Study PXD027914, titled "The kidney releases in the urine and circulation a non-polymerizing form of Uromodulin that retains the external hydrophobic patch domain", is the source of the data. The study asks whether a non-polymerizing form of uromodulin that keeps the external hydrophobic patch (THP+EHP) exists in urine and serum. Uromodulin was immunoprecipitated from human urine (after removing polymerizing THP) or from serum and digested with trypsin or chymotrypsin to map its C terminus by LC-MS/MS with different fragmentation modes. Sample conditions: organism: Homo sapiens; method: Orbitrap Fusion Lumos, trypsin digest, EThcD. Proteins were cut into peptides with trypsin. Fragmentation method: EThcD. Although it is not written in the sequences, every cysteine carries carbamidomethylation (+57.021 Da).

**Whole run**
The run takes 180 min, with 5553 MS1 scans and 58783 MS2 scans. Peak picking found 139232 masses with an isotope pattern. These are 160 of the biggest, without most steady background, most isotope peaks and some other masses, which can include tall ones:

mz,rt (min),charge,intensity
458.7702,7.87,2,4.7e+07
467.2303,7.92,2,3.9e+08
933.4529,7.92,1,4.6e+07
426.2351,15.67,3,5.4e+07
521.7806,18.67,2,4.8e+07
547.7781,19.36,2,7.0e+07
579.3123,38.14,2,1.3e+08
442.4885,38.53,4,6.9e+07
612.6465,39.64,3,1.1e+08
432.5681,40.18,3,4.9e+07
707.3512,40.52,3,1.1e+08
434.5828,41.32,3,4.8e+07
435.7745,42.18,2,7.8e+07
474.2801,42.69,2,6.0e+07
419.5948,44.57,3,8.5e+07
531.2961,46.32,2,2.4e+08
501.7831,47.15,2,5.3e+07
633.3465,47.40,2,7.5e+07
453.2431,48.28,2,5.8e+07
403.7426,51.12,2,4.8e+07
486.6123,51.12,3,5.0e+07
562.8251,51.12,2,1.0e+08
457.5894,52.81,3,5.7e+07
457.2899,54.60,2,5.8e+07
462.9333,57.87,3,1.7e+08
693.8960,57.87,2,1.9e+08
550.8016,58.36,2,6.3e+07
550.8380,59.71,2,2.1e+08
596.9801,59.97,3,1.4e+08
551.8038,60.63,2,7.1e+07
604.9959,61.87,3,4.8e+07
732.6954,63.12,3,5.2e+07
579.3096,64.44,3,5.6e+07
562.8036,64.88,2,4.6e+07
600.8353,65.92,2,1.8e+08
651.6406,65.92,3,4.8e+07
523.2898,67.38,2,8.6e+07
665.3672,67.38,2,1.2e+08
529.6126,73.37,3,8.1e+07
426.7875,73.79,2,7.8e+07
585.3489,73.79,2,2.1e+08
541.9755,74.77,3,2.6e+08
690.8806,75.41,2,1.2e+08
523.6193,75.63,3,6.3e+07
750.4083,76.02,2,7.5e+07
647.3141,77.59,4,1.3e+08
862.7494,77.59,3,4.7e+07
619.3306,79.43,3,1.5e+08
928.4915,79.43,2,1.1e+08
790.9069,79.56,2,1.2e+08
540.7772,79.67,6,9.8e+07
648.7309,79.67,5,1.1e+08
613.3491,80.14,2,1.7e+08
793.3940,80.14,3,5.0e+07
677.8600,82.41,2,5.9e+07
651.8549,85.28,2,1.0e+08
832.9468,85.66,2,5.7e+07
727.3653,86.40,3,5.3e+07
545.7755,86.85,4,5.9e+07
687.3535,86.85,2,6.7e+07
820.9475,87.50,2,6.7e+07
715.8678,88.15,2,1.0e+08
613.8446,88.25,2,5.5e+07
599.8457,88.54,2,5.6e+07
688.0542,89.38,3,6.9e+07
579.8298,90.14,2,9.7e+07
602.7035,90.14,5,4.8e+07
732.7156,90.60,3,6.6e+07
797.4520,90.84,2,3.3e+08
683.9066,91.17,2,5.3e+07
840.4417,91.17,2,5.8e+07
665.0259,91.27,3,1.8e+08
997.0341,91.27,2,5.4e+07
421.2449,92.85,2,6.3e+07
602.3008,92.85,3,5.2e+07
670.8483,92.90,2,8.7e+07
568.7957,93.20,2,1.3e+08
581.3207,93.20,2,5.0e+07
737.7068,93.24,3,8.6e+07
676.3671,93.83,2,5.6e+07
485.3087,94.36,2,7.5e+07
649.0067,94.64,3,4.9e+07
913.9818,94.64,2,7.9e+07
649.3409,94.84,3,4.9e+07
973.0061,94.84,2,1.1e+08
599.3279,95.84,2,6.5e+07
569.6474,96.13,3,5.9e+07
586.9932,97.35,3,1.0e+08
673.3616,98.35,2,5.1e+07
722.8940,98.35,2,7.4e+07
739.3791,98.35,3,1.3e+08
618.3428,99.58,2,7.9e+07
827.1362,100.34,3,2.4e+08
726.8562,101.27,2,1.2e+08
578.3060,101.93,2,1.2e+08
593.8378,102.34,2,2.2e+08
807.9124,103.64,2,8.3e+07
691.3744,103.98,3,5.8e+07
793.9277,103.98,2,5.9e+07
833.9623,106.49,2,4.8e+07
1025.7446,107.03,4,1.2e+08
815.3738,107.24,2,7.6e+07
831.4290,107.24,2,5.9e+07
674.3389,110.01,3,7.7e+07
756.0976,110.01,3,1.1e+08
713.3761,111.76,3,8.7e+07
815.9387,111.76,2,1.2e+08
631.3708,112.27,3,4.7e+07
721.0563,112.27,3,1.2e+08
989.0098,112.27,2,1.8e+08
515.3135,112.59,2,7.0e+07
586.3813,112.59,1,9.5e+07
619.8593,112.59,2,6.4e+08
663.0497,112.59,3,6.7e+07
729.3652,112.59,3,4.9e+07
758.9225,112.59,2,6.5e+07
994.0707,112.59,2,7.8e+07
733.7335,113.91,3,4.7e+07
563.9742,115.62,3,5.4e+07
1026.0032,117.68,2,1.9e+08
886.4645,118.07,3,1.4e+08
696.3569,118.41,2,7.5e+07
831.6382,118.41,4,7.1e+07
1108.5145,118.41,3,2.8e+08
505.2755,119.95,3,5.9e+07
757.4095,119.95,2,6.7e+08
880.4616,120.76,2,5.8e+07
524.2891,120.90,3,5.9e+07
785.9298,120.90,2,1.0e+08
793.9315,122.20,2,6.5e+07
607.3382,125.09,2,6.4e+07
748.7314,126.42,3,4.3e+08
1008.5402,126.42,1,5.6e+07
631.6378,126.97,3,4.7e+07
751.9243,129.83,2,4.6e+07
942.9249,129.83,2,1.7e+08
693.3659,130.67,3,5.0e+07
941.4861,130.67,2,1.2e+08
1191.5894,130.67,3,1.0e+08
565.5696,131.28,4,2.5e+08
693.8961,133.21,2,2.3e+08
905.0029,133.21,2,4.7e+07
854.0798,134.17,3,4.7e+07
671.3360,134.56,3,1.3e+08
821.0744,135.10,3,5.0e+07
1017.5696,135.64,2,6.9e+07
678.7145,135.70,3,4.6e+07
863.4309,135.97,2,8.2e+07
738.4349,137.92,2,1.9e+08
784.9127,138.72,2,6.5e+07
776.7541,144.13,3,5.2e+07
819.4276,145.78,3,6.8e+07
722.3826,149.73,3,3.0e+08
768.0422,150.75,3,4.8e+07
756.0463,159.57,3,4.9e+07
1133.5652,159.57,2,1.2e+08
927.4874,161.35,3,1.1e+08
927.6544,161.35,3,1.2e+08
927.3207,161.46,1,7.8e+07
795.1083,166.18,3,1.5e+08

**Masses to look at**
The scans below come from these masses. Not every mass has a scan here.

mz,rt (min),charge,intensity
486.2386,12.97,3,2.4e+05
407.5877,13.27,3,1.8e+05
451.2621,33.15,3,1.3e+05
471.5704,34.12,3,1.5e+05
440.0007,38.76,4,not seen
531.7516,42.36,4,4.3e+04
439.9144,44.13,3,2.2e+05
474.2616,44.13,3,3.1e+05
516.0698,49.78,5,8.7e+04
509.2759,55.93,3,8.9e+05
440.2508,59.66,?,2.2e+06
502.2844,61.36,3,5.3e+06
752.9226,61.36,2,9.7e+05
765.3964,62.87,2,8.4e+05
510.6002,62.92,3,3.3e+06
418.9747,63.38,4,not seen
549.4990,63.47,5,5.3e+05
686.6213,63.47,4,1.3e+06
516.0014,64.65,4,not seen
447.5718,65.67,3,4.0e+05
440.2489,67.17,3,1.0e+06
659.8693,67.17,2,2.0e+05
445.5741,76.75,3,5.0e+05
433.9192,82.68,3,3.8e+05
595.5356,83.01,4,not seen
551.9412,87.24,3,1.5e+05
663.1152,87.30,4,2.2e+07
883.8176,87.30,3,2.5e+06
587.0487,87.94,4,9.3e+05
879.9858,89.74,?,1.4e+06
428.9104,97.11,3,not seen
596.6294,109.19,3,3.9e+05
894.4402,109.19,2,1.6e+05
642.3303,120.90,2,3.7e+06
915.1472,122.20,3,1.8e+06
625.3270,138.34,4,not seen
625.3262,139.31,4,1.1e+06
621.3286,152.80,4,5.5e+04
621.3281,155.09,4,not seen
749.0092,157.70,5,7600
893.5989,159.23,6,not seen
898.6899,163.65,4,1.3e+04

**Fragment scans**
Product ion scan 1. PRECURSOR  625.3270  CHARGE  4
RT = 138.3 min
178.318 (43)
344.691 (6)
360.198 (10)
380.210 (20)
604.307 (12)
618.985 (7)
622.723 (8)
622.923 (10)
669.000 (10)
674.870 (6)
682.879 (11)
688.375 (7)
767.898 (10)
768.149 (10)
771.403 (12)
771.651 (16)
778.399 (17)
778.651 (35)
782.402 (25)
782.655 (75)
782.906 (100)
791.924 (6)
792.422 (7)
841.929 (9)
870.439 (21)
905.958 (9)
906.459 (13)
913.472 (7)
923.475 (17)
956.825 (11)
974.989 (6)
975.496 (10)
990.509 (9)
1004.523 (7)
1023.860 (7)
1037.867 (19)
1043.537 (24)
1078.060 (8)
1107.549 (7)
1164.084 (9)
Peak annotations: {"b6++": 344.691, "b7++": 380.210, "y18+++": 604.307, "z12++": 674.870, "y12++": 682.879, "b6": 688.375, "y16++": 841.929, "y17++": 870.439, "y18++": 905.958, "y18++ isotope": 906.459, "c19++": 974.989, "c19++ isotope": 975.496, "c11": 1004.523}
Call: RDGFVIAGGGGM[Oxidation]VVVEELEHALAR
How sure: 90%

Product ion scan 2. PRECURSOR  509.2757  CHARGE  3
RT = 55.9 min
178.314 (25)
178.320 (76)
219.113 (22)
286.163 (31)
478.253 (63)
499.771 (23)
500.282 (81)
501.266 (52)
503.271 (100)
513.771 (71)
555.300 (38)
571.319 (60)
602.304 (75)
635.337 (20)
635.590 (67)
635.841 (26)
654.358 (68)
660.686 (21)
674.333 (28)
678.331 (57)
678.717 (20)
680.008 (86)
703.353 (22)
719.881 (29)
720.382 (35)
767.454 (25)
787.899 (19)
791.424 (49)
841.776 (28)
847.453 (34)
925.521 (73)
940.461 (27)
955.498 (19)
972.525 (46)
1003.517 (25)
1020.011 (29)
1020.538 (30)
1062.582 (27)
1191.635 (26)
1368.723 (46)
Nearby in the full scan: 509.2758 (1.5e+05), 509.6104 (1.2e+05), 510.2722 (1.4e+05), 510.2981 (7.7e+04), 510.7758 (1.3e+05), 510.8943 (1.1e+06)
Peak annotations: {"b2": 219.113, "y5++": 286.163, "b9++": 478.253, "y4": 500.282, "parent-H2O+++": 503.271, "b10++": 513.771, "z5": 555.300, "y5": 571.319, "c5": 602.304, "c6": 703.353, "z13++": 719.881, "z13++ isotope": 720.382, "z7": 767.454, "z9": 925.521, "b9": 955.498, "c9": 972.525, "z10": 1062.582, "c13": 1368.723}
Call: AFTQHTGLVAPLDR
How sure: 99%

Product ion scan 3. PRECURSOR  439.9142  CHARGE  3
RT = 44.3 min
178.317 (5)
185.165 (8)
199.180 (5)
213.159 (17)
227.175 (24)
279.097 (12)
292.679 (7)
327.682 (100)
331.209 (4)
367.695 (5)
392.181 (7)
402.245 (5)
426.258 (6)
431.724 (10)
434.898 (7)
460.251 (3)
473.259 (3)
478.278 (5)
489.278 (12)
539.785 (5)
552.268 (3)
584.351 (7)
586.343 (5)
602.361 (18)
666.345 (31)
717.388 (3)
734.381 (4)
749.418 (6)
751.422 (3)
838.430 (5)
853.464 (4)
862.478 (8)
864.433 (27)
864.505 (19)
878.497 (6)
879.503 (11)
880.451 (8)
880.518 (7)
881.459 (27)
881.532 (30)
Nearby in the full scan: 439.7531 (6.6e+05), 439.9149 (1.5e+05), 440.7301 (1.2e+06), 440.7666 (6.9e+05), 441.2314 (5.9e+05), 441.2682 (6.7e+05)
Peak annotations: {"y5++": 292.679, "b6++": 367.695, "y5": 584.351, "b6": 734.381}
Call: VRVDYTPVNVR
How sure: 60%
Runners-up: anything else 40%
Probably mixed in: YDLSAVGR (2+, m/z 440.73): b2 279.097, y3 331.209, b3 392.181, y4 402.245, y5 489.278, y6 602.361, y7 717.388

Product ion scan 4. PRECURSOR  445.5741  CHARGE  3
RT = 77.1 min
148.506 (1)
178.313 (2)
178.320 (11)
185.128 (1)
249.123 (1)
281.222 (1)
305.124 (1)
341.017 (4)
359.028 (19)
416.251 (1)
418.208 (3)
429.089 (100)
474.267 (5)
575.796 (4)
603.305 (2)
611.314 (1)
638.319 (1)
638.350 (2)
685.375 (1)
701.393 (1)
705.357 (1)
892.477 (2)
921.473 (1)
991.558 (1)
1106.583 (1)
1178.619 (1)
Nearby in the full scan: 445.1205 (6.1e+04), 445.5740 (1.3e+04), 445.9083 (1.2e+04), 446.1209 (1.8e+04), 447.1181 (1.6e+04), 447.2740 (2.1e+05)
Peak annotations: {"b2": 185.128, "c4": 416.251, "y10++": 575.796, "z11++": 603.305, "y11++": 611.314, "z8+H": 921.473, "c9": 991.558, "c10": 1106.583}
Call: LAVDDLHLPDAR
How sure: 85%
Runners-up: anything else 15%

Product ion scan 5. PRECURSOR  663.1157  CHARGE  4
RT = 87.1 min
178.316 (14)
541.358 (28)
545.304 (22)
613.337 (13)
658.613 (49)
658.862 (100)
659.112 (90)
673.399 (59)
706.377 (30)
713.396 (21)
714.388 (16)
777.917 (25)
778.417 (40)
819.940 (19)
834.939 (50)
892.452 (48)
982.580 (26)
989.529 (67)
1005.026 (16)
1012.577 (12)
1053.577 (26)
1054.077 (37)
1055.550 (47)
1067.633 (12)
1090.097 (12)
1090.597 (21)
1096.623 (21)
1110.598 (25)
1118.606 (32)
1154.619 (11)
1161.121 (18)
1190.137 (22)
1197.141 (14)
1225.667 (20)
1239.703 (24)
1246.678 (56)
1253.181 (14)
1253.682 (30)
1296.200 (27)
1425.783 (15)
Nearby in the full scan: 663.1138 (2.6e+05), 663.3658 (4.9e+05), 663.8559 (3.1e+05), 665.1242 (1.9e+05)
Peak annotations: {"z5": 541.358, "c6": 545.304, "z11++": 613.337, "parent-H2O++++": 658.613, "parent-NH3++++": 658.862, "parent-NH3++++ isotope": 659.112, "c7": 673.399, "z12++": 706.377, "c13++": 713.396, "y12++": 714.388, "c14++": 777.917, "y13++": 778.417, "z14++": 819.940, "c15++": 834.939, "c16++": 892.452, "z9": 982.580, "z17++": 989.529, "c18++": 1005.026, "c10": 1012.577, "z18++": 1053.577, "z18++ isotope": 1054.077, "c19++": 1055.550, "y19++": 1090.097, "y19++ isotope": 1090.597, "z10": 1096.623, "z20++": 1110.598, "y20++": 1118.606, "c21++": 1154.619, "z21++": 1161.121, "c22++": 1190.137, "z11": 1225.667, "c12": 1239.703, "c23++": 1246.678, "z23++": 1253.181, "z23++ isotope": 1253.682, "c13": 1425.783}
Call: QLATGGKEPLVQWENDKPTVVALR
How sure: 99%

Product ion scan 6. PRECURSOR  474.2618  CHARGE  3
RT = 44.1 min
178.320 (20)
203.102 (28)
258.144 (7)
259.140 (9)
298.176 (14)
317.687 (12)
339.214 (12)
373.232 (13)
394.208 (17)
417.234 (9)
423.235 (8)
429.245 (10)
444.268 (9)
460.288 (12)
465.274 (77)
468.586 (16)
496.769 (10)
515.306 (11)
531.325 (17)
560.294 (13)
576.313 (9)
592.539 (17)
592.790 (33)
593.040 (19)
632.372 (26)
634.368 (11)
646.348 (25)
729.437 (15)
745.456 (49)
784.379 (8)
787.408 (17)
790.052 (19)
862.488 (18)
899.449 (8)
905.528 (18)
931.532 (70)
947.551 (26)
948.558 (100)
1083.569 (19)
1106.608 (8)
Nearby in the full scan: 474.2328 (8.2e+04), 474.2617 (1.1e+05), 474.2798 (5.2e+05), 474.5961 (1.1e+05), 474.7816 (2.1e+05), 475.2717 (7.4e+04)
Peak annotations: {"b6++": 317.687, "c3": 339.214, "y7++": 394.208, "b8++": 423.235, "y4": 429.245, "parent-NH3+++": 468.586, "b9++": 496.769, "z5": 560.294, "y5": 576.313, "b6": 634.368, "c12++": 646.348, "y7": 787.408, "c8": 862.488, "z8": 899.449, "z10": 1083.569, "c10": 1106.608}
Call: ALHAIQPNFPQGK
How sure: 99%
Probably mixed in: TTLTAALTR (2+, m/z 474.28): b2 203.102, b4 417.234, y4 460.288, y5 531.325, y6 632.372, y7 745.456

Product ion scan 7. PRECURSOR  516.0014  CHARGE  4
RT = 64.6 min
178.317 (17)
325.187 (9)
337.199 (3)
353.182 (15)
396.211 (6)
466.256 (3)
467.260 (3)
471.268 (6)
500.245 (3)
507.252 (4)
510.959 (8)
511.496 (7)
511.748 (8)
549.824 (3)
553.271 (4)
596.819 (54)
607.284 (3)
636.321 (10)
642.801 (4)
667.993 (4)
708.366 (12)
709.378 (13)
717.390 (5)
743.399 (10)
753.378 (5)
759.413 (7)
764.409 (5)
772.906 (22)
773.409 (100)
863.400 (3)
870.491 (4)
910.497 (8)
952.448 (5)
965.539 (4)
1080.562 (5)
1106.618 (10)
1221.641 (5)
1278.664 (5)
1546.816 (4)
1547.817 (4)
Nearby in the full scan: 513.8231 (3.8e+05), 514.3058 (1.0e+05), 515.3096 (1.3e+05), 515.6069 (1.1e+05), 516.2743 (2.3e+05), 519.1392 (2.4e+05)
Peak annotations: {"c2": 337.199, "parent-H2O++++": 511.496, "parent-NH3++++": 511.748, "b10++": 553.271, "y10++": 607.284, "y11++": 642.801, "c13++": 753.378, "z16++": 863.400, "c17++": 952.448}
Call: YRLDGTAAQEVFHEPDGR
How sure: 90%

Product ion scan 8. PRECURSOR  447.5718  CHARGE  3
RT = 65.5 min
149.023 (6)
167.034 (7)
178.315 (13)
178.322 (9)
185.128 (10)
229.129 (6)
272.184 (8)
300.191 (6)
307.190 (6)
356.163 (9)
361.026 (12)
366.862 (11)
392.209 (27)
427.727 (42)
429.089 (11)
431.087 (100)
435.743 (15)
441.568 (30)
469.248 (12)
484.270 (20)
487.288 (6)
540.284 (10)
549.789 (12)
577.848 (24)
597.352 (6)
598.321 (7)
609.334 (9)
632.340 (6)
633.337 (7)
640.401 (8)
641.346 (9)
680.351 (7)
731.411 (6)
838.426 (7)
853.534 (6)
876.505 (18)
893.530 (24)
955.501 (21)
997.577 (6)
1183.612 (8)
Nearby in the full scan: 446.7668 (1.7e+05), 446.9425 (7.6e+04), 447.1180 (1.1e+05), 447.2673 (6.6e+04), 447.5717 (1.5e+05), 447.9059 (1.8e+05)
Peak annotations: {"z2": 272.184, "b3-H2O": 356.163, "y10+++": 366.862, "y7++": 392.209, "y8++": 427.727, "parent-H2O+++": 441.568, "b4-H2O": 469.248, "y9++": 484.270, "y4": 540.284, "y10++": 549.789, "z11++": 598.321, "c6": 632.340, "c7": 731.411, "z8": 838.426, "c9": 955.501, "c11": 1183.612}
Call: ELMLAGVSHDLR
How sure: 99%

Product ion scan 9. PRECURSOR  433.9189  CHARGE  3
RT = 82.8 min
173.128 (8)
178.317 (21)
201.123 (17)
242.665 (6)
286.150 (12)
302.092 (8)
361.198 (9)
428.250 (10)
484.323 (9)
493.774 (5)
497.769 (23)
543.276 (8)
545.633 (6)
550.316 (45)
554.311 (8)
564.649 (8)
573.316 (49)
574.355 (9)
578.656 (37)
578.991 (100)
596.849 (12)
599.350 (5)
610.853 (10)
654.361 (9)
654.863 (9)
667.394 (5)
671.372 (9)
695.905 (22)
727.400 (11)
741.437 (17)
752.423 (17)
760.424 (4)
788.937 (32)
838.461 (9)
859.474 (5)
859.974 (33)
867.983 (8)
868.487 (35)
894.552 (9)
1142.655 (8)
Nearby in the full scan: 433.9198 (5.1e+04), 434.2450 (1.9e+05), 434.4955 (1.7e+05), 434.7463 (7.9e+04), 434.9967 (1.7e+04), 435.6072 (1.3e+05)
Peak annotations: {"a2": 173.128, "b2": 201.123, "y2": 361.198, "z7++": 428.250, "y8++": 493.774, "y9++": 550.316, "b10-H2O++": 554.311, "c5": 574.355, "z6": 727.400, "c7-H": 741.437, "c10": 1142.655}
Call: SLLDKAPLTWR
How sure: 99%

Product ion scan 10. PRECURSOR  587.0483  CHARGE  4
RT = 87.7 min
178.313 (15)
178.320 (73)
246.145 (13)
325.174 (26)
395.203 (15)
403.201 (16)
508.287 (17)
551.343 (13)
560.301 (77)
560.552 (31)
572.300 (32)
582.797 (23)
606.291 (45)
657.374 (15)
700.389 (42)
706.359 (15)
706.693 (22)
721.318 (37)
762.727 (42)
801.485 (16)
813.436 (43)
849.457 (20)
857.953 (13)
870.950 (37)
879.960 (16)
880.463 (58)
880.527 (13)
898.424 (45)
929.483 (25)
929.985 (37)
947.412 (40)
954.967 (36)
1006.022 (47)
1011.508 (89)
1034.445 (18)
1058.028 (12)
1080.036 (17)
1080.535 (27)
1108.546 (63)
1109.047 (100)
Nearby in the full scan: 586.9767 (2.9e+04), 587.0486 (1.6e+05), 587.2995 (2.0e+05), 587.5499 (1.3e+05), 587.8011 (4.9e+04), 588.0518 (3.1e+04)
Peak annotations: {"c2": 246.145, "z3": 325.174, "z5": 551.343, "parent-NH3++++": 582.797, "c5": 606.291, "z13++": 700.389, "y19+++": 706.359, "y19+++ isotope": 706.693, "c6": 721.318, "z7": 801.485, "z15++": 813.436, "z16++": 870.950, "c16++": 898.424, "y17++": 929.483, "y17++ isotope": 929.985, "c8": 947.412, "c17++": 954.967, "c18++": 1011.508, "c9": 1034.445, "c19++": 1080.036, "c19++ isotope": 1080.535, "c20++": 1108.546, "c20++ isotope": 1109.047}
Call: IDCVTDEPSIGGHFLHLLHGK
How sure: 99%

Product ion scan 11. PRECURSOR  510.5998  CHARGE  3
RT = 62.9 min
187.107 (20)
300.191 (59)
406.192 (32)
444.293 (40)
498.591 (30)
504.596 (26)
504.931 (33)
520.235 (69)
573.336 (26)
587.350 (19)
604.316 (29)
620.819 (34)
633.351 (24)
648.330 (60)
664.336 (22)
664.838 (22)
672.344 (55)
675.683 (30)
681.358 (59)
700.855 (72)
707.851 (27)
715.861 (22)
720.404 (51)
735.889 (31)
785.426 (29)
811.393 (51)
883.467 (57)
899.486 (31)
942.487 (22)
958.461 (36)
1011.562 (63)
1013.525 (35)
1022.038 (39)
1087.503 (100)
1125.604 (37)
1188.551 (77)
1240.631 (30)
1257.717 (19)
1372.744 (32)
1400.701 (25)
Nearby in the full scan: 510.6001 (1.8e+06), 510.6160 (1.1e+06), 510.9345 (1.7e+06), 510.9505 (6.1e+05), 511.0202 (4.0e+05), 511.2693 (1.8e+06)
Peak annotations: {"b2": 187.107, "c4": 406.192, "z4": 444.293, "parent-H2O+++": 504.596, "parent-H2O+++ isotope": 504.931, "c6": 520.235, "z5": 573.336, "z11++": 620.819, "c7": 648.330, "z12++": 664.336, "z12++ isotope": 664.838, "y12++": 672.344, "c13++": 700.855, "z13++": 707.851, "y13++": 715.861, "z6": 720.404, "c8": 811.393, "z7": 883.467, "y7": 899.486, "c9": 958.461, "z8": 1011.562, "c10": 1087.503, "z10": 1125.604, "c11": 1188.551, "z11": 1240.631, "c13": 1400.701}
Call: VSSDGGKYFETLVK
How sure: 99%

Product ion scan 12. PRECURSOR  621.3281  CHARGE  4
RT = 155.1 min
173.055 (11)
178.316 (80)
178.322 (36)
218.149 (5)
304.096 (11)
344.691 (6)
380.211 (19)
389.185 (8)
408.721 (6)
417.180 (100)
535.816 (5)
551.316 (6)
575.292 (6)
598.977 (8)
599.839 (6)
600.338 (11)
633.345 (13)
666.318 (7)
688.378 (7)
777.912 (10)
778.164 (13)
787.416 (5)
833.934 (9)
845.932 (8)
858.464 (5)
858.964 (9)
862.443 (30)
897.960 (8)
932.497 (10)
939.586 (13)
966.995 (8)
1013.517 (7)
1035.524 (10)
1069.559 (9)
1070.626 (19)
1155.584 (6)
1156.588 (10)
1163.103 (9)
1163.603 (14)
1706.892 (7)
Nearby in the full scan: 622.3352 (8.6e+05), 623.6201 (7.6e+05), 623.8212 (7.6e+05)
Compared with scan 1, the neutral mass is about 16.00 Da lighter. The peaks in common include scan 1's b6, b6++ and b7++. Moved by the same mass, divided by the ion's charge: scan 1's c19++ to 966.995, y16++ to 833.934, y17++ to 862.443, y18++ to 897.960, y18+++ to 598.977.
Peak annotations: {"b6++": 344.691, "b7++": 380.211, "b8++": 408.721, "z5": 551.316, "b5": 575.292, "y18+++": 598.977, "y11++": 633.345, "b6": 688.378, "y16++": 833.934, "c17++": 845.932, "y17++": 862.443, "y18++": 897.960, "c19++": 966.995, "c20++": 1035.524, "z21++": 1069.559, "z23++": 1155.584, "c23++": 1163.103, "y23++": 1163.603}
Call: RDGFVIAGGGGMVVVEELEHALAR
How sure: 90%

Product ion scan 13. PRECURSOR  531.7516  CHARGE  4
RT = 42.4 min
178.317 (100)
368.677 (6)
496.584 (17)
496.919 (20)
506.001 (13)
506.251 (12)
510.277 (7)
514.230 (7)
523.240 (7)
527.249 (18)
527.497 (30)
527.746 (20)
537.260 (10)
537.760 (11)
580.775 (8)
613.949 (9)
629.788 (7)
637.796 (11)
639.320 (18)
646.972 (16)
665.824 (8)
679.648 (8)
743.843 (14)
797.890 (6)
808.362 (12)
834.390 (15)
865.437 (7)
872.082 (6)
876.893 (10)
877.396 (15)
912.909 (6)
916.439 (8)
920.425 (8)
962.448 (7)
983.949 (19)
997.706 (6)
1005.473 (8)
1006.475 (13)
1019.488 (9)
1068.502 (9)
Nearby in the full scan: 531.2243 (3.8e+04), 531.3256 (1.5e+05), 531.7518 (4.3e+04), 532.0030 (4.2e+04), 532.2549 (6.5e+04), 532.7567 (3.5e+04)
Peak annotations: {"c5": 510.277, "parent-NH3++++": 527.497, "parent-NH3++++ isotope": 527.746, "y9++": 537.260, "y9++ isotope": 537.760, "y10++": 580.775, "y16+++": 613.949, "z11++": 629.788, "y11++": 637.796, "c6": 639.320, "y17+++": 646.972, "c12++": 665.824, "z18+++": 679.648, "z13++": 743.843, "z14++": 808.362, "c15++": 834.390, "z15++": 876.893, "z15++ isotope": 877.396, "y16++": 920.425, "c18++": 983.949, "c10": 1068.502}
Call: ANVAHEDLNSYVEHANGQR
How sure: 99%

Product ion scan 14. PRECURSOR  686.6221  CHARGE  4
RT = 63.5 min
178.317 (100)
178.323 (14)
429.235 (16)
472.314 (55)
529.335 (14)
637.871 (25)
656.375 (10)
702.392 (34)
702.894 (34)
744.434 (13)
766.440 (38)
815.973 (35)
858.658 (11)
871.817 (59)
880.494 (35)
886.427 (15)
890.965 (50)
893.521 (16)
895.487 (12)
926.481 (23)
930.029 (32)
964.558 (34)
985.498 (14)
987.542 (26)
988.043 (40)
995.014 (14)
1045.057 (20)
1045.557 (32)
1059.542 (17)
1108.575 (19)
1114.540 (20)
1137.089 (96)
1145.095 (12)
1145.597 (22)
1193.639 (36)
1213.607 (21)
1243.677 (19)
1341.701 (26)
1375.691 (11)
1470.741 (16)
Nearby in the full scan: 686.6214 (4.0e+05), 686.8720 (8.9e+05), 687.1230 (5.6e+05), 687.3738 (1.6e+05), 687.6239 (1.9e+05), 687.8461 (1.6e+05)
Peak annotations: {"c4": 472.314, "c5": 529.335, "c12++": 637.871, "z6": 656.375, "c13++": 702.392, "c13++ isotope": 702.894, "c14++": 766.440, "c15++": 815.973, "c24+++": 871.817, "c16++": 880.494, "z8": 886.427, "z16++": 890.965, "c8": 893.521, "z17++": 926.481, "c17++": 930.029, "c9": 964.558, "z9": 985.498, "c18++": 987.542, "c18++ isotope": 988.043, "z18++": 995.014, "c19++": 1045.057, "c19++ isotope": 1045.557, "z20++": 1108.575, "z10": 1114.540, "c21++": 1137.089, "y21++": 1145.095, "y21++ isotope": 1145.597, "c22++": 1193.639, "z11": 1213.607, "z12": 1341.701, "z13": 1470.741}
Call: IIVEGVQHARPGEKVEVDDSPLVKE
How sure: 99%

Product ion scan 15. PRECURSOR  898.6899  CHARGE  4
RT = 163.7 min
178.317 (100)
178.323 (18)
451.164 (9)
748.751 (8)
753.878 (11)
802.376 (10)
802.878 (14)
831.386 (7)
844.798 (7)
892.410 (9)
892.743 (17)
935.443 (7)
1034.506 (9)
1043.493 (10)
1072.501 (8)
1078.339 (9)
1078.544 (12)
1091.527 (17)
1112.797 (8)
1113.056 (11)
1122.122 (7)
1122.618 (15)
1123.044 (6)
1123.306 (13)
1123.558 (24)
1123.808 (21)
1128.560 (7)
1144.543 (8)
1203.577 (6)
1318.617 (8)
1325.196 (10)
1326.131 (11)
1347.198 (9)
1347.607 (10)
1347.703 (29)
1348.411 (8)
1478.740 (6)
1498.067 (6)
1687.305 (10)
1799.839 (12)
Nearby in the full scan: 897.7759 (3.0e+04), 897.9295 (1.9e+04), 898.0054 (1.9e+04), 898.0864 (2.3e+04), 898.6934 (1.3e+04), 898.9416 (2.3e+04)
Peak annotations: {"y15++": 753.878, "c14++": 802.376, "c14++ isotope": 802.878, "y8-NH3": 935.443, "b19++": 1043.493, "y10-NH3": 1091.527, "y22++": 1128.560, "c22++": 1144.543, "b12-H2O": 1318.617, "z32++": 1687.305}
Call: TTDYKDLDVDVASYAIDSLGAGVNVGYPISETSR
How sure: 60%
Runners-up: anything else 40%

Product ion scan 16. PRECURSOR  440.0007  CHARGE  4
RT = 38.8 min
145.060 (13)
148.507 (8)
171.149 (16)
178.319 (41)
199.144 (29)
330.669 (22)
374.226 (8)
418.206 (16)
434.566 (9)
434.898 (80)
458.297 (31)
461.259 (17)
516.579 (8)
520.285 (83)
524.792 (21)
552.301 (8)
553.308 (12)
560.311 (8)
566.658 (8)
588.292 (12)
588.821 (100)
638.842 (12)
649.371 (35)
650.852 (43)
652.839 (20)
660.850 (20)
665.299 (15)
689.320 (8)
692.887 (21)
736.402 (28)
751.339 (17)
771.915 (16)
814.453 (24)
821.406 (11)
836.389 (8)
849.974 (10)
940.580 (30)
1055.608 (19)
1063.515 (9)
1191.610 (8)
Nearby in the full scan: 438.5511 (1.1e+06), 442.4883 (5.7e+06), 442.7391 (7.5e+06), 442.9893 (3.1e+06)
Peak annotations: {"int GS": 145.060, "a2": 171.149, "b2": 199.144, "z3": 374.226, "c4": 458.297, "z4": 461.259, "y14+++": 520.285, "y15+++": 553.308, "c12++": 649.371, "z12++": 650.852, "c13++": 692.887, "c14++": 736.402, "z14++": 771.915, "c15++": 814.453, "c9": 940.580, "c10": 1055.608}
Call: VVLEKPIGSDLESSRK
How sure: 99%

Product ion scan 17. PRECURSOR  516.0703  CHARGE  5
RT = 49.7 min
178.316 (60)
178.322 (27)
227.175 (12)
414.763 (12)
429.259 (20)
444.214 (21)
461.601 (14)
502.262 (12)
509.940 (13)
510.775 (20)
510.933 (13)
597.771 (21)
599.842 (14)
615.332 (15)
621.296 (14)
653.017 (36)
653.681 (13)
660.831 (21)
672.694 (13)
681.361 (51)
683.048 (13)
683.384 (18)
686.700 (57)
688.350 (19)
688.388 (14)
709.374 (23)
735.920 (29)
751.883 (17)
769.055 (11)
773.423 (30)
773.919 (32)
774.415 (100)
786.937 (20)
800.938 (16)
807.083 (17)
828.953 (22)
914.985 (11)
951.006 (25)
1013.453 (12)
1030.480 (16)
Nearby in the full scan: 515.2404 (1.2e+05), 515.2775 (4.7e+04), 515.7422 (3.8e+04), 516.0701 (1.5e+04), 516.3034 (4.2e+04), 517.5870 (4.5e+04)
Peak annotations: no assignments
Call: unknown

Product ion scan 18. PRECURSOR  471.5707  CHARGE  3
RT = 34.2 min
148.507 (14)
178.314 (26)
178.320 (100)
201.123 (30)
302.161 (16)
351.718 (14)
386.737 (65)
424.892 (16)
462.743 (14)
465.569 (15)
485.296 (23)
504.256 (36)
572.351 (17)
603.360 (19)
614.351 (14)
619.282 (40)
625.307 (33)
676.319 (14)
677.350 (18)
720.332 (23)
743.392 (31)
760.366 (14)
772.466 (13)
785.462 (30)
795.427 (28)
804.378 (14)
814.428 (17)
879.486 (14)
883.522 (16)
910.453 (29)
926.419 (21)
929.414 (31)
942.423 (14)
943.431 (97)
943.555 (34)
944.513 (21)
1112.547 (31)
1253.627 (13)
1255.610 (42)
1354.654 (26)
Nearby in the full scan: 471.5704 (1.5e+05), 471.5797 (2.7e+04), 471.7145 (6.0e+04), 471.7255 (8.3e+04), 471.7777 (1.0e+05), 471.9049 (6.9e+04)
Peak annotations: {"c2": 302.161, "parent-H2O+++": 465.569, "z4": 485.296, "c4": 504.256, "c5": 619.282, "z10++": 625.307, "z6": 795.427, "z7": 910.453, "c7": 929.414, "z9": 1112.547, "c10": 1255.610}
Call: FHTTDYFKPTR
How sure: 99%

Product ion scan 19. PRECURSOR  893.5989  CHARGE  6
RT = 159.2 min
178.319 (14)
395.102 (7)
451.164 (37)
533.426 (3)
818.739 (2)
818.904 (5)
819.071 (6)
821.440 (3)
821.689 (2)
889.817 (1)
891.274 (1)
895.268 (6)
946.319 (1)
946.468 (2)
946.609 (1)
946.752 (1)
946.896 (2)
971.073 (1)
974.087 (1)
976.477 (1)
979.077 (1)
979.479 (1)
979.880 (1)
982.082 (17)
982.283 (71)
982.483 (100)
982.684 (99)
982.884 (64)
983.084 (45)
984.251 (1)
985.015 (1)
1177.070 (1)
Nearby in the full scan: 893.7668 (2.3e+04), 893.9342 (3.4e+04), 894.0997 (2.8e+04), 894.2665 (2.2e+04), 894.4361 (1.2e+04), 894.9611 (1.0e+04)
Peak annotations: no assignments
Call: not identified

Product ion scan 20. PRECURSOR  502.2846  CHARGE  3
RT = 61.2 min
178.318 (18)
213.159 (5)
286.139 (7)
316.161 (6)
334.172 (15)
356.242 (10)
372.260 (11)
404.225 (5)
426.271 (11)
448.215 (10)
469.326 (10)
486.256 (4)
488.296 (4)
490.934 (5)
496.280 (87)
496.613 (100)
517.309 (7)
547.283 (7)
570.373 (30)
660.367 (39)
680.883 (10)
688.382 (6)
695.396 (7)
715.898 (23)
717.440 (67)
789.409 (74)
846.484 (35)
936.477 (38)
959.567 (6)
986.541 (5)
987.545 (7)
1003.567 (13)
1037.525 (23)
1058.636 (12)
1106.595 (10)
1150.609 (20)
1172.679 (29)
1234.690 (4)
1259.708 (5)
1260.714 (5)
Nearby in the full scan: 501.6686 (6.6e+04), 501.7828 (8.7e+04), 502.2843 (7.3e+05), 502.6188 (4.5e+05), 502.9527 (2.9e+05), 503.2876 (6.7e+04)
Peak annotations: {"int VI": 213.159, "c3": 334.172, "z3": 356.242, "y3": 372.260, "c4": 448.215, "z4": 469.326, "y8++": 488.296, "parent-H2O+++": 496.280, "parent-NH3+++": 496.613, "c5": 547.283, "z5": 570.373, "c6": 660.367, "z12++": 680.883, "c12++": 688.382, "z6": 717.440, "c7": 789.409, "z7": 846.484, "c8": 936.477, "z8": 959.567, "c9": 1037.525, "z9": 1058.636, "c10": 1150.609, "z10": 1172.679, "z11": 1259.708, "z11+H": 1260.714}
Call: QTSNVIEFTLKPK
How sure: 99%

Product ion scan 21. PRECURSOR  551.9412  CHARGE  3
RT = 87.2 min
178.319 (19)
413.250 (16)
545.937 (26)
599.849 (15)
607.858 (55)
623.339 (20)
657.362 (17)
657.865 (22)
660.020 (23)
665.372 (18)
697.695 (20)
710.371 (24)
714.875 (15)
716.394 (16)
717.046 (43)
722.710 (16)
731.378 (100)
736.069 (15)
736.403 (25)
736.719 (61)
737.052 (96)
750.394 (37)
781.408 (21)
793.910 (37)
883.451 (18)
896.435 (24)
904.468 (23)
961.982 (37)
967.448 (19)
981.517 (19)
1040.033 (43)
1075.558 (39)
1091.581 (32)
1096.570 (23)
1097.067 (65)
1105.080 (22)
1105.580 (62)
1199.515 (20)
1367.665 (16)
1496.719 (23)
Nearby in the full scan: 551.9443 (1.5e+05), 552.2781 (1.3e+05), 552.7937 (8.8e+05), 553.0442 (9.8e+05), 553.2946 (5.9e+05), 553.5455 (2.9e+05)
Peak annotations: {"parent-H2O+++": 545.937, "y6": 716.394, "c11": 1199.515, "c14": 1496.719}
Call: HGDVDEALTDELLAR
How sure: 60%
Runners-up: anything else 40%

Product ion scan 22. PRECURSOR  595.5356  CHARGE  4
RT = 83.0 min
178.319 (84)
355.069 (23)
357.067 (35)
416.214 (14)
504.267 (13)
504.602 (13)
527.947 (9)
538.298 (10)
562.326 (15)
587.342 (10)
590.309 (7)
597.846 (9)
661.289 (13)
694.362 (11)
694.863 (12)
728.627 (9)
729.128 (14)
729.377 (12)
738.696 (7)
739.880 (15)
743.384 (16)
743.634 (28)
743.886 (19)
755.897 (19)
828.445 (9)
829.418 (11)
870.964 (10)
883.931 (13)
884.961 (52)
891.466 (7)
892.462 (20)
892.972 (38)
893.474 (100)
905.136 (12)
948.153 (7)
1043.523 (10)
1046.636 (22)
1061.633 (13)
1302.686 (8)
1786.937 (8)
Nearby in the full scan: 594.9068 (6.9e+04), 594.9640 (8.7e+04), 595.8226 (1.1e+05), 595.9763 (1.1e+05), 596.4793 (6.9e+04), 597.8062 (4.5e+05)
Peak annotations: no assignments
Call: unidentified

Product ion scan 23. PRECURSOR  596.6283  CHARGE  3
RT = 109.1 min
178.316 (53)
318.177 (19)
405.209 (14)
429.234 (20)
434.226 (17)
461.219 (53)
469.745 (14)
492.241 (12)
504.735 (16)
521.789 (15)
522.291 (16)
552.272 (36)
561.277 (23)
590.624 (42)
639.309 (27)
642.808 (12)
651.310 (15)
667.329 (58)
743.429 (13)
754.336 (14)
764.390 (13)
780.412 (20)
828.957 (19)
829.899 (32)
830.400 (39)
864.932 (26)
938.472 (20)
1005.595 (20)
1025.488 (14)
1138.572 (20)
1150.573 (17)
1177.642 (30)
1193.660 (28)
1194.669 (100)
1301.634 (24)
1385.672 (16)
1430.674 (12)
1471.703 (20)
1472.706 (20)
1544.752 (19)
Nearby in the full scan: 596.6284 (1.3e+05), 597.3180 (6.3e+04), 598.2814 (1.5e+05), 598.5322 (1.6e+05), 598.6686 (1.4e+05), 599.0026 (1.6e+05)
Peak annotations: {"c3": 318.177, "c4": 405.209, "y7++": 434.226, "b9++": 461.219, "y8++": 469.745, "c5": 492.241, "b10++": 504.735, "b11-H2O++": 552.272, "b11++": 561.277, "parent-H2O+++": 590.624, "c6": 639.309, "b12++": 642.808, "z5": 651.310, "y5": 667.329, "c7": 754.336, "z6": 764.390, "y6": 780.412, "c15++": 829.899, "c15++ isotope": 830.400, "c10": 1025.488, "c11": 1138.572, "z10": 1150.573, "c12": 1301.634, "c13": 1430.674, "z13": 1471.703, "z13+H": 1472.706, "y14": 1544.752}
Call: DKGSSFDIASIYELDK
How sure: 99%

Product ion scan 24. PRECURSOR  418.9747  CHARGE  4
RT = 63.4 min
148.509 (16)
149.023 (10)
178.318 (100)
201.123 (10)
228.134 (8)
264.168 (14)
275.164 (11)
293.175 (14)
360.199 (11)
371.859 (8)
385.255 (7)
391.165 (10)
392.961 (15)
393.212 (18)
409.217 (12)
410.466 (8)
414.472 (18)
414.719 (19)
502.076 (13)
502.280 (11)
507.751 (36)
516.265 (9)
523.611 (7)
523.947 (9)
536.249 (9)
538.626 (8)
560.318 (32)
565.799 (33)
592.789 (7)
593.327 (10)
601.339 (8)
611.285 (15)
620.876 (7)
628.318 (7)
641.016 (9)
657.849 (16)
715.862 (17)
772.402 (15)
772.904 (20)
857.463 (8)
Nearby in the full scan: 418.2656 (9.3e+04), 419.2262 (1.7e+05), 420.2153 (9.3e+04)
Peak annotations: {"c3": 360.199, "b10+++": 371.859, "c7++": 409.217, "parent-H2O++++": 414.472, "parent-NH3++++": 414.719, "b9++": 507.751, "c9++": 516.265, "y4": 560.318, "c10++": 565.799, "z10++": 593.327, "y10++": 601.339, "z11++": 657.849, "c12++": 715.862, "c13++": 772.402, "c13++ isotope": 772.904, "z7": 857.463}
Call: RADEATRDVVNWLK
How sure: 99%

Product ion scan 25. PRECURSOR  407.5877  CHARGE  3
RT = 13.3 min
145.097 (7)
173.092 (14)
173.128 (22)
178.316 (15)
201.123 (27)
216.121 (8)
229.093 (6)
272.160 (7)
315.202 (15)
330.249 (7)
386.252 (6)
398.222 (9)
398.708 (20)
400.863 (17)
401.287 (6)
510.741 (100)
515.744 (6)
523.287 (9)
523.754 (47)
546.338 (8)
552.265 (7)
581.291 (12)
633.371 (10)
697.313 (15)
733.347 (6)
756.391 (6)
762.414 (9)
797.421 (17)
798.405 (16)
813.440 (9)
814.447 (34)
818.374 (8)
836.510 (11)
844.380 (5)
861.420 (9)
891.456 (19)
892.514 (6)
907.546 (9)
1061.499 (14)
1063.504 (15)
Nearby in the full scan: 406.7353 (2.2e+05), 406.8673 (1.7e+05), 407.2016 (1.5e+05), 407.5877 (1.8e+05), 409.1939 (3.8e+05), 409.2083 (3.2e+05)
Peak annotations: {"y2-NH3": 201.123, "y6++": 315.202, "c3": 330.249, "z4": 386.252, "c4": 401.287, "c11++": 546.338, "c8": 836.510, "z9": 892.514, "c9": 907.546}
Call: KAIAAHVQALAK
How sure: 99%

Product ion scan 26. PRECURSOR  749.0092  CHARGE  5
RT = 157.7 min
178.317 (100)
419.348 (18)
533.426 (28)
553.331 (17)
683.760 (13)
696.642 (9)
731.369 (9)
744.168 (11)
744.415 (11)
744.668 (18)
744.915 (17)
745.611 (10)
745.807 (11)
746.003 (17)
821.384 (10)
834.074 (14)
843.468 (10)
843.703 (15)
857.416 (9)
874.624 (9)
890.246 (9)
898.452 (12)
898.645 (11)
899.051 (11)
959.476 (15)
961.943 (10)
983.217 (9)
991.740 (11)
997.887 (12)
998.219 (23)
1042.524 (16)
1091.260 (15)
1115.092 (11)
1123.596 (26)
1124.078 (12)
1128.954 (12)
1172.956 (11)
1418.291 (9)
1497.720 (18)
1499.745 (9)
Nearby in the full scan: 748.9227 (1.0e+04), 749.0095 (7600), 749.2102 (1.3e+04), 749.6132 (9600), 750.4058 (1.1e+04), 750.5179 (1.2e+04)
Peak annotations: {"b16+++": 553.331, "y6": 731.369, "parent-NH3^5": 745.611, "parent-NH3^5 isotope": 745.807, "parent-NH3^5 2nd isotope": 746.003, "y8": 959.476, "y19++": 1042.524, "y14-NH3": 1499.745}
Call: LVKPHGLSLAGVFPQLPNVAWTSQGAIDINELAER
How sure: 60%
Runners-up: anything else 40%

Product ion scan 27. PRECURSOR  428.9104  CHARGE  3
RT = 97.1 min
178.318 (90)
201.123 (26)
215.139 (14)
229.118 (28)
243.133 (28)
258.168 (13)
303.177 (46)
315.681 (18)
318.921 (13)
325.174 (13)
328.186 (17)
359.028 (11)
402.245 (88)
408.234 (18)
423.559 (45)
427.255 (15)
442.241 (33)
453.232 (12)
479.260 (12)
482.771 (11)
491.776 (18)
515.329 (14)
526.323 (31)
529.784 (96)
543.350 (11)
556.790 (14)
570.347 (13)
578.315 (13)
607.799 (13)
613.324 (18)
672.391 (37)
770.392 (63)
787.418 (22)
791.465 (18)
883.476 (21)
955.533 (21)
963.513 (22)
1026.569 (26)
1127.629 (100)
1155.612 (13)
Peak annotations: {"int VE-CO": 201.123, "a2": 215.139, "int VE": 229.118, "b2": 243.133, "y4++": 258.168, "y2": 303.177, "y5++": 315.681, "int DLV": 328.186, "y3": 402.245, "b4": 427.255, "y4": 515.329, "b5": 526.323, "c5": 543.350, "z10++": 578.315, "y5-NH3": 613.324, "c6": 672.391, "b7": 770.392, "c7": 787.418, "b8": 883.476, "z8": 955.533, "z9": 1026.569, "c10": 1127.629, "z10": 1155.612}
Call: LEALVEDLVQR
How sure: 99%

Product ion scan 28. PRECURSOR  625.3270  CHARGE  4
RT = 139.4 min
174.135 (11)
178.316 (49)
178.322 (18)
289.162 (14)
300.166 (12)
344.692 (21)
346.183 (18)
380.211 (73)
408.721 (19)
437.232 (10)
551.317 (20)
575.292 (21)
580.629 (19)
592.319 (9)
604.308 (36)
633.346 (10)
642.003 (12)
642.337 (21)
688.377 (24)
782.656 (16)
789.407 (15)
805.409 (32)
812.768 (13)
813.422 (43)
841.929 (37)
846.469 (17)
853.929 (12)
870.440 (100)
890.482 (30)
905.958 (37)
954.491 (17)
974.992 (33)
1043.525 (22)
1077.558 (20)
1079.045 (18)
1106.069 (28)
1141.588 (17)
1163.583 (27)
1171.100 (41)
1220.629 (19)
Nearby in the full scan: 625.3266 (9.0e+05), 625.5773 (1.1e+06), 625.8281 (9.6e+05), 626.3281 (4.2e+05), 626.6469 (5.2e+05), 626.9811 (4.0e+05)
Same precursor as scan 1. The peaks in common include that scan's b6, b6++, b7++, c19++, y16++, y17++, y18++ and y18+++.
Peak annotations: {"c1": 174.135, "c2": 289.162, "b6++": 344.692, "c3": 346.183, "b7++": 380.211, "b8++": 408.721, "b9++": 437.232, "z5": 551.317, "b5": 575.292, "y17+++": 580.629, "c5": 592.319, "y18+++": 604.308, "y11++": 633.346, "y19+++": 642.003, "y19+++ isotope": 642.337, "b6": 688.377, "c16++": 789.407, "z15++": 805.409, "y15++": 813.422, "y16++": 841.929, "c17++": 853.929, "y17++": 870.440, "c9": 890.482, "y18++": 905.958, "z19++": 954.491, "c19++": 974.992, "c20++": 1043.525, "z21++": 1077.558, "c21++": 1079.045, "z22++": 1106.069, "z23++": 1163.583, "c23++": 1171.100}
Call: RDGFVIAGGGGM[Oxidation]VVVEELEHALAR
How sure: 99%

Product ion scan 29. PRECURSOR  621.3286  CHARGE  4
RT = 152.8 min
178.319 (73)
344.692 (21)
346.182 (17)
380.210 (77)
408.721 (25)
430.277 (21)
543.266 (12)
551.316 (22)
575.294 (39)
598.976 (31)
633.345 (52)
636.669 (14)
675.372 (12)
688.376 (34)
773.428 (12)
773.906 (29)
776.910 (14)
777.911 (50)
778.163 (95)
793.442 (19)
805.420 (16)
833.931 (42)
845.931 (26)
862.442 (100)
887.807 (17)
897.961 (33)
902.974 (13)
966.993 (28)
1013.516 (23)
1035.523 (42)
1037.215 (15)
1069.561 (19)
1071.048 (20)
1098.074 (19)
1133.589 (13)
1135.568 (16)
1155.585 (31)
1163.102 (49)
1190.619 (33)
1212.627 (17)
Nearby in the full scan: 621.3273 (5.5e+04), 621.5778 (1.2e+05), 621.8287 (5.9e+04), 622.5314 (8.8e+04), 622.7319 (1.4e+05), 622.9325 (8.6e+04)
The same precursor as scan 12, but 2 min earlier. Shared peaks include scan 12's y11++, y16++, y17++, y18++, y18+++, z5, z21++ and z23++.
Peak annotations: {"b6++": 344.692, "c3": 346.182, "b7++": 380.210, "b8++": 408.721, "y4": 430.277, "z5": 551.316, "b5": 575.294, "y18+++": 598.976, "y11++": 633.345, "y19+++": 636.669, "b6": 688.376, "y14++": 776.910, "z7": 793.442, "y15++": 805.420, "y16++": 833.931, "c17++": 845.931, "y17++": 862.442, "y18++": 897.961, "c19++": 966.993, "c20++": 1035.523, "z21++": 1069.561, "c21++": 1071.048, "z22++": 1098.074, "c12": 1135.568, "z23++": 1155.585, "c23++": 1163.102}
Call: RDGFVIAGGGGMVVVEELEHALAR
How sure: 99%

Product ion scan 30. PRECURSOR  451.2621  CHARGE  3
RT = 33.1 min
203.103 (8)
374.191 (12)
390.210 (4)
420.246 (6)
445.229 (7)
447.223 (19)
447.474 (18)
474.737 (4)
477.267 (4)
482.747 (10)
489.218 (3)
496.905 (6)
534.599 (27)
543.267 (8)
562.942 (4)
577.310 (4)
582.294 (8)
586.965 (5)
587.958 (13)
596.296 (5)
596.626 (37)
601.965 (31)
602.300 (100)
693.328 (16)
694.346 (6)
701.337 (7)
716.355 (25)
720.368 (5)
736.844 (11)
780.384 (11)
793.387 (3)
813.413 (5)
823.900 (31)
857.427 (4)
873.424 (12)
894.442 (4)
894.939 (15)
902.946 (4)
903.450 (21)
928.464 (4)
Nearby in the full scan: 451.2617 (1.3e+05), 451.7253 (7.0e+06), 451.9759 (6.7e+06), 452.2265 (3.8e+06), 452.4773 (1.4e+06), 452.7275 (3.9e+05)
Peak annotations: no assignments
Call: INDKHIETILR
How sure: 60%
Runners-up: anything else 40%

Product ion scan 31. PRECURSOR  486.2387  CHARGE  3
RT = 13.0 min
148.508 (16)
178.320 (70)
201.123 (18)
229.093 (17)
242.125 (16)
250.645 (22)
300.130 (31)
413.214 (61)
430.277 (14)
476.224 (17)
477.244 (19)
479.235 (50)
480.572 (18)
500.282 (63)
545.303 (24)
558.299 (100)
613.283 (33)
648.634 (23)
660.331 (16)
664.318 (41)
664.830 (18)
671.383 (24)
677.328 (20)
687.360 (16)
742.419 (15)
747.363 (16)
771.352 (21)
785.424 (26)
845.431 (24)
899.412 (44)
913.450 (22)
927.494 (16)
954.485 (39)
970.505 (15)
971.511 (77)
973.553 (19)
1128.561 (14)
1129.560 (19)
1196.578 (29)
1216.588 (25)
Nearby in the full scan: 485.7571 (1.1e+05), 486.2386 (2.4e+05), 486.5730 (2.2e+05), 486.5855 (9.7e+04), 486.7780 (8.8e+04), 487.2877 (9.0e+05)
Peak annotations: {"c2": 242.125, "c4": 476.224, "y5-NH3": 558.299, "c5": 613.283, "c12++": 664.318, "z12++": 677.328, "z6": 687.360, "c7": 771.352, "z8": 845.431, "c8": 899.412, "z10": 1129.560, "c11": 1196.578, "z11": 1216.588}
Call: SHSFHTGQTPVMK
How sure: 99%

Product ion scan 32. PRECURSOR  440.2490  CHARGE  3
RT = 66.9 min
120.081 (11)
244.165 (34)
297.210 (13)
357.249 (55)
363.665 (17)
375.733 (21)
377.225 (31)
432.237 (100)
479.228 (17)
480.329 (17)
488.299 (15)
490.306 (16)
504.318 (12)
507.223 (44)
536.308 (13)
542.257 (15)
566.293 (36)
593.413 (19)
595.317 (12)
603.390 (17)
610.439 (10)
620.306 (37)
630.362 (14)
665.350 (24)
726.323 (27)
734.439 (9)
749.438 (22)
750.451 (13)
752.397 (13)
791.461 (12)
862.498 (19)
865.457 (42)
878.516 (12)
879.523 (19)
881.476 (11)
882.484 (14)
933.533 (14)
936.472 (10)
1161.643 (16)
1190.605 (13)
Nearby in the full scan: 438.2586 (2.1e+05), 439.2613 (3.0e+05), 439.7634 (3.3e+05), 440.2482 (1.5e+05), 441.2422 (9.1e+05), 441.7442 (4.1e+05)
Peak annotations: {"b5++": 297.210, "y5++": 363.665, "b6++": 377.225, "b4": 480.329, "y4": 566.293, "b5": 593.413, "z9++": 595.317, "c5": 610.439, "y5": 726.323, "c7": 933.533, "z7": 936.472, "c9": 1161.643}
Call: IRPLICYDLR
How sure: 99%

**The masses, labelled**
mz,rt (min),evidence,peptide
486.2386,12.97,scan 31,SHSFHTGQTPVMK
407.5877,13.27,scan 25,KAIAAHVQALAK
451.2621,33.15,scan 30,INDKHIETILR (uncertain)
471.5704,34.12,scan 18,FHTTDYFKPTR
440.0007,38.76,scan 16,VVLEKPIGSDLESSRK
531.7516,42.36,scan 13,ANVAHEDLNSYVEHANGQR
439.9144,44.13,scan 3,VRVDYTPVNVR (uncertain)
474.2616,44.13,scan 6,ALHAIQPNFPQGK
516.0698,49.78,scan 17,unlabelled
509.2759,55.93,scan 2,AFTQHTGLVAPLDR
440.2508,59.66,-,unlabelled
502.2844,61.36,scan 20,QTSNVIEFTLKPK
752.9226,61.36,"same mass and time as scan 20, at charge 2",QTSNVIEFTLKPK
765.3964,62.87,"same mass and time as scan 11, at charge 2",VSSDGGKYFETLVK
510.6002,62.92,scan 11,VSSDGGKYFETLVK
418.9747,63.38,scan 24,RADEATRDVVNWLK
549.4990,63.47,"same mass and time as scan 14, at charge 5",IIVEGVQHARPGEKVEVDDSPLVKE
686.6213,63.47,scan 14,IIVEGVQHARPGEKVEVDDSPLVKE
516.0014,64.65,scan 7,YRLDGTAAQEVFHEPDGR
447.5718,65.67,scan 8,ELMLAGVSHDLR
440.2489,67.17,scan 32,IRPLICYDLR
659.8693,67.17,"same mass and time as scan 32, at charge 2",IRPLICYDLR
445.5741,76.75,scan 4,LAVDDLHLPDAR
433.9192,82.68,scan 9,SLLDKAPLTWR
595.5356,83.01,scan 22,unlabelled
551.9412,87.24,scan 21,HGDVDEALTDELLAR (uncertain)
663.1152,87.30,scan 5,QLATGGKEPLVQWENDKPTVVALR
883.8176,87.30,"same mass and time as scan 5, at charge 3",QLATGGKEPLVQWENDKPTVVALR
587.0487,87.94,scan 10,IDCVTDEPSIGGHFLHLLHGK
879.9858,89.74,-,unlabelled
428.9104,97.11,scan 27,LEALVEDLVQR
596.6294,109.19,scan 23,DKGSSFDIASIYELDK
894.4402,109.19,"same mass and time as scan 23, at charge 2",DKGSSFDIASIYELDK
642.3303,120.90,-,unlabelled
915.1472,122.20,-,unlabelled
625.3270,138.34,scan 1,RDGFVIAGGGGM[Oxidation]VVVEELEHALAR
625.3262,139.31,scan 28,RDGFVIAGGGGM[Oxidation]VVVEELEHALAR
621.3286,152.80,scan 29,RDGFVIAGGGGMVVVEELEHALAR
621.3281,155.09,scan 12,RDGFVIAGGGGMVVVEELEHALAR
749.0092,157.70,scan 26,LVKPHGLSLAGVFPQLPNVAWTSQGAIDINELAER (uncertain)
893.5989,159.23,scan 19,unlabelled
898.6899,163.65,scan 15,TTDYKDLDVDVASYAIDSLGAGVNVGYPISETSR (uncertain)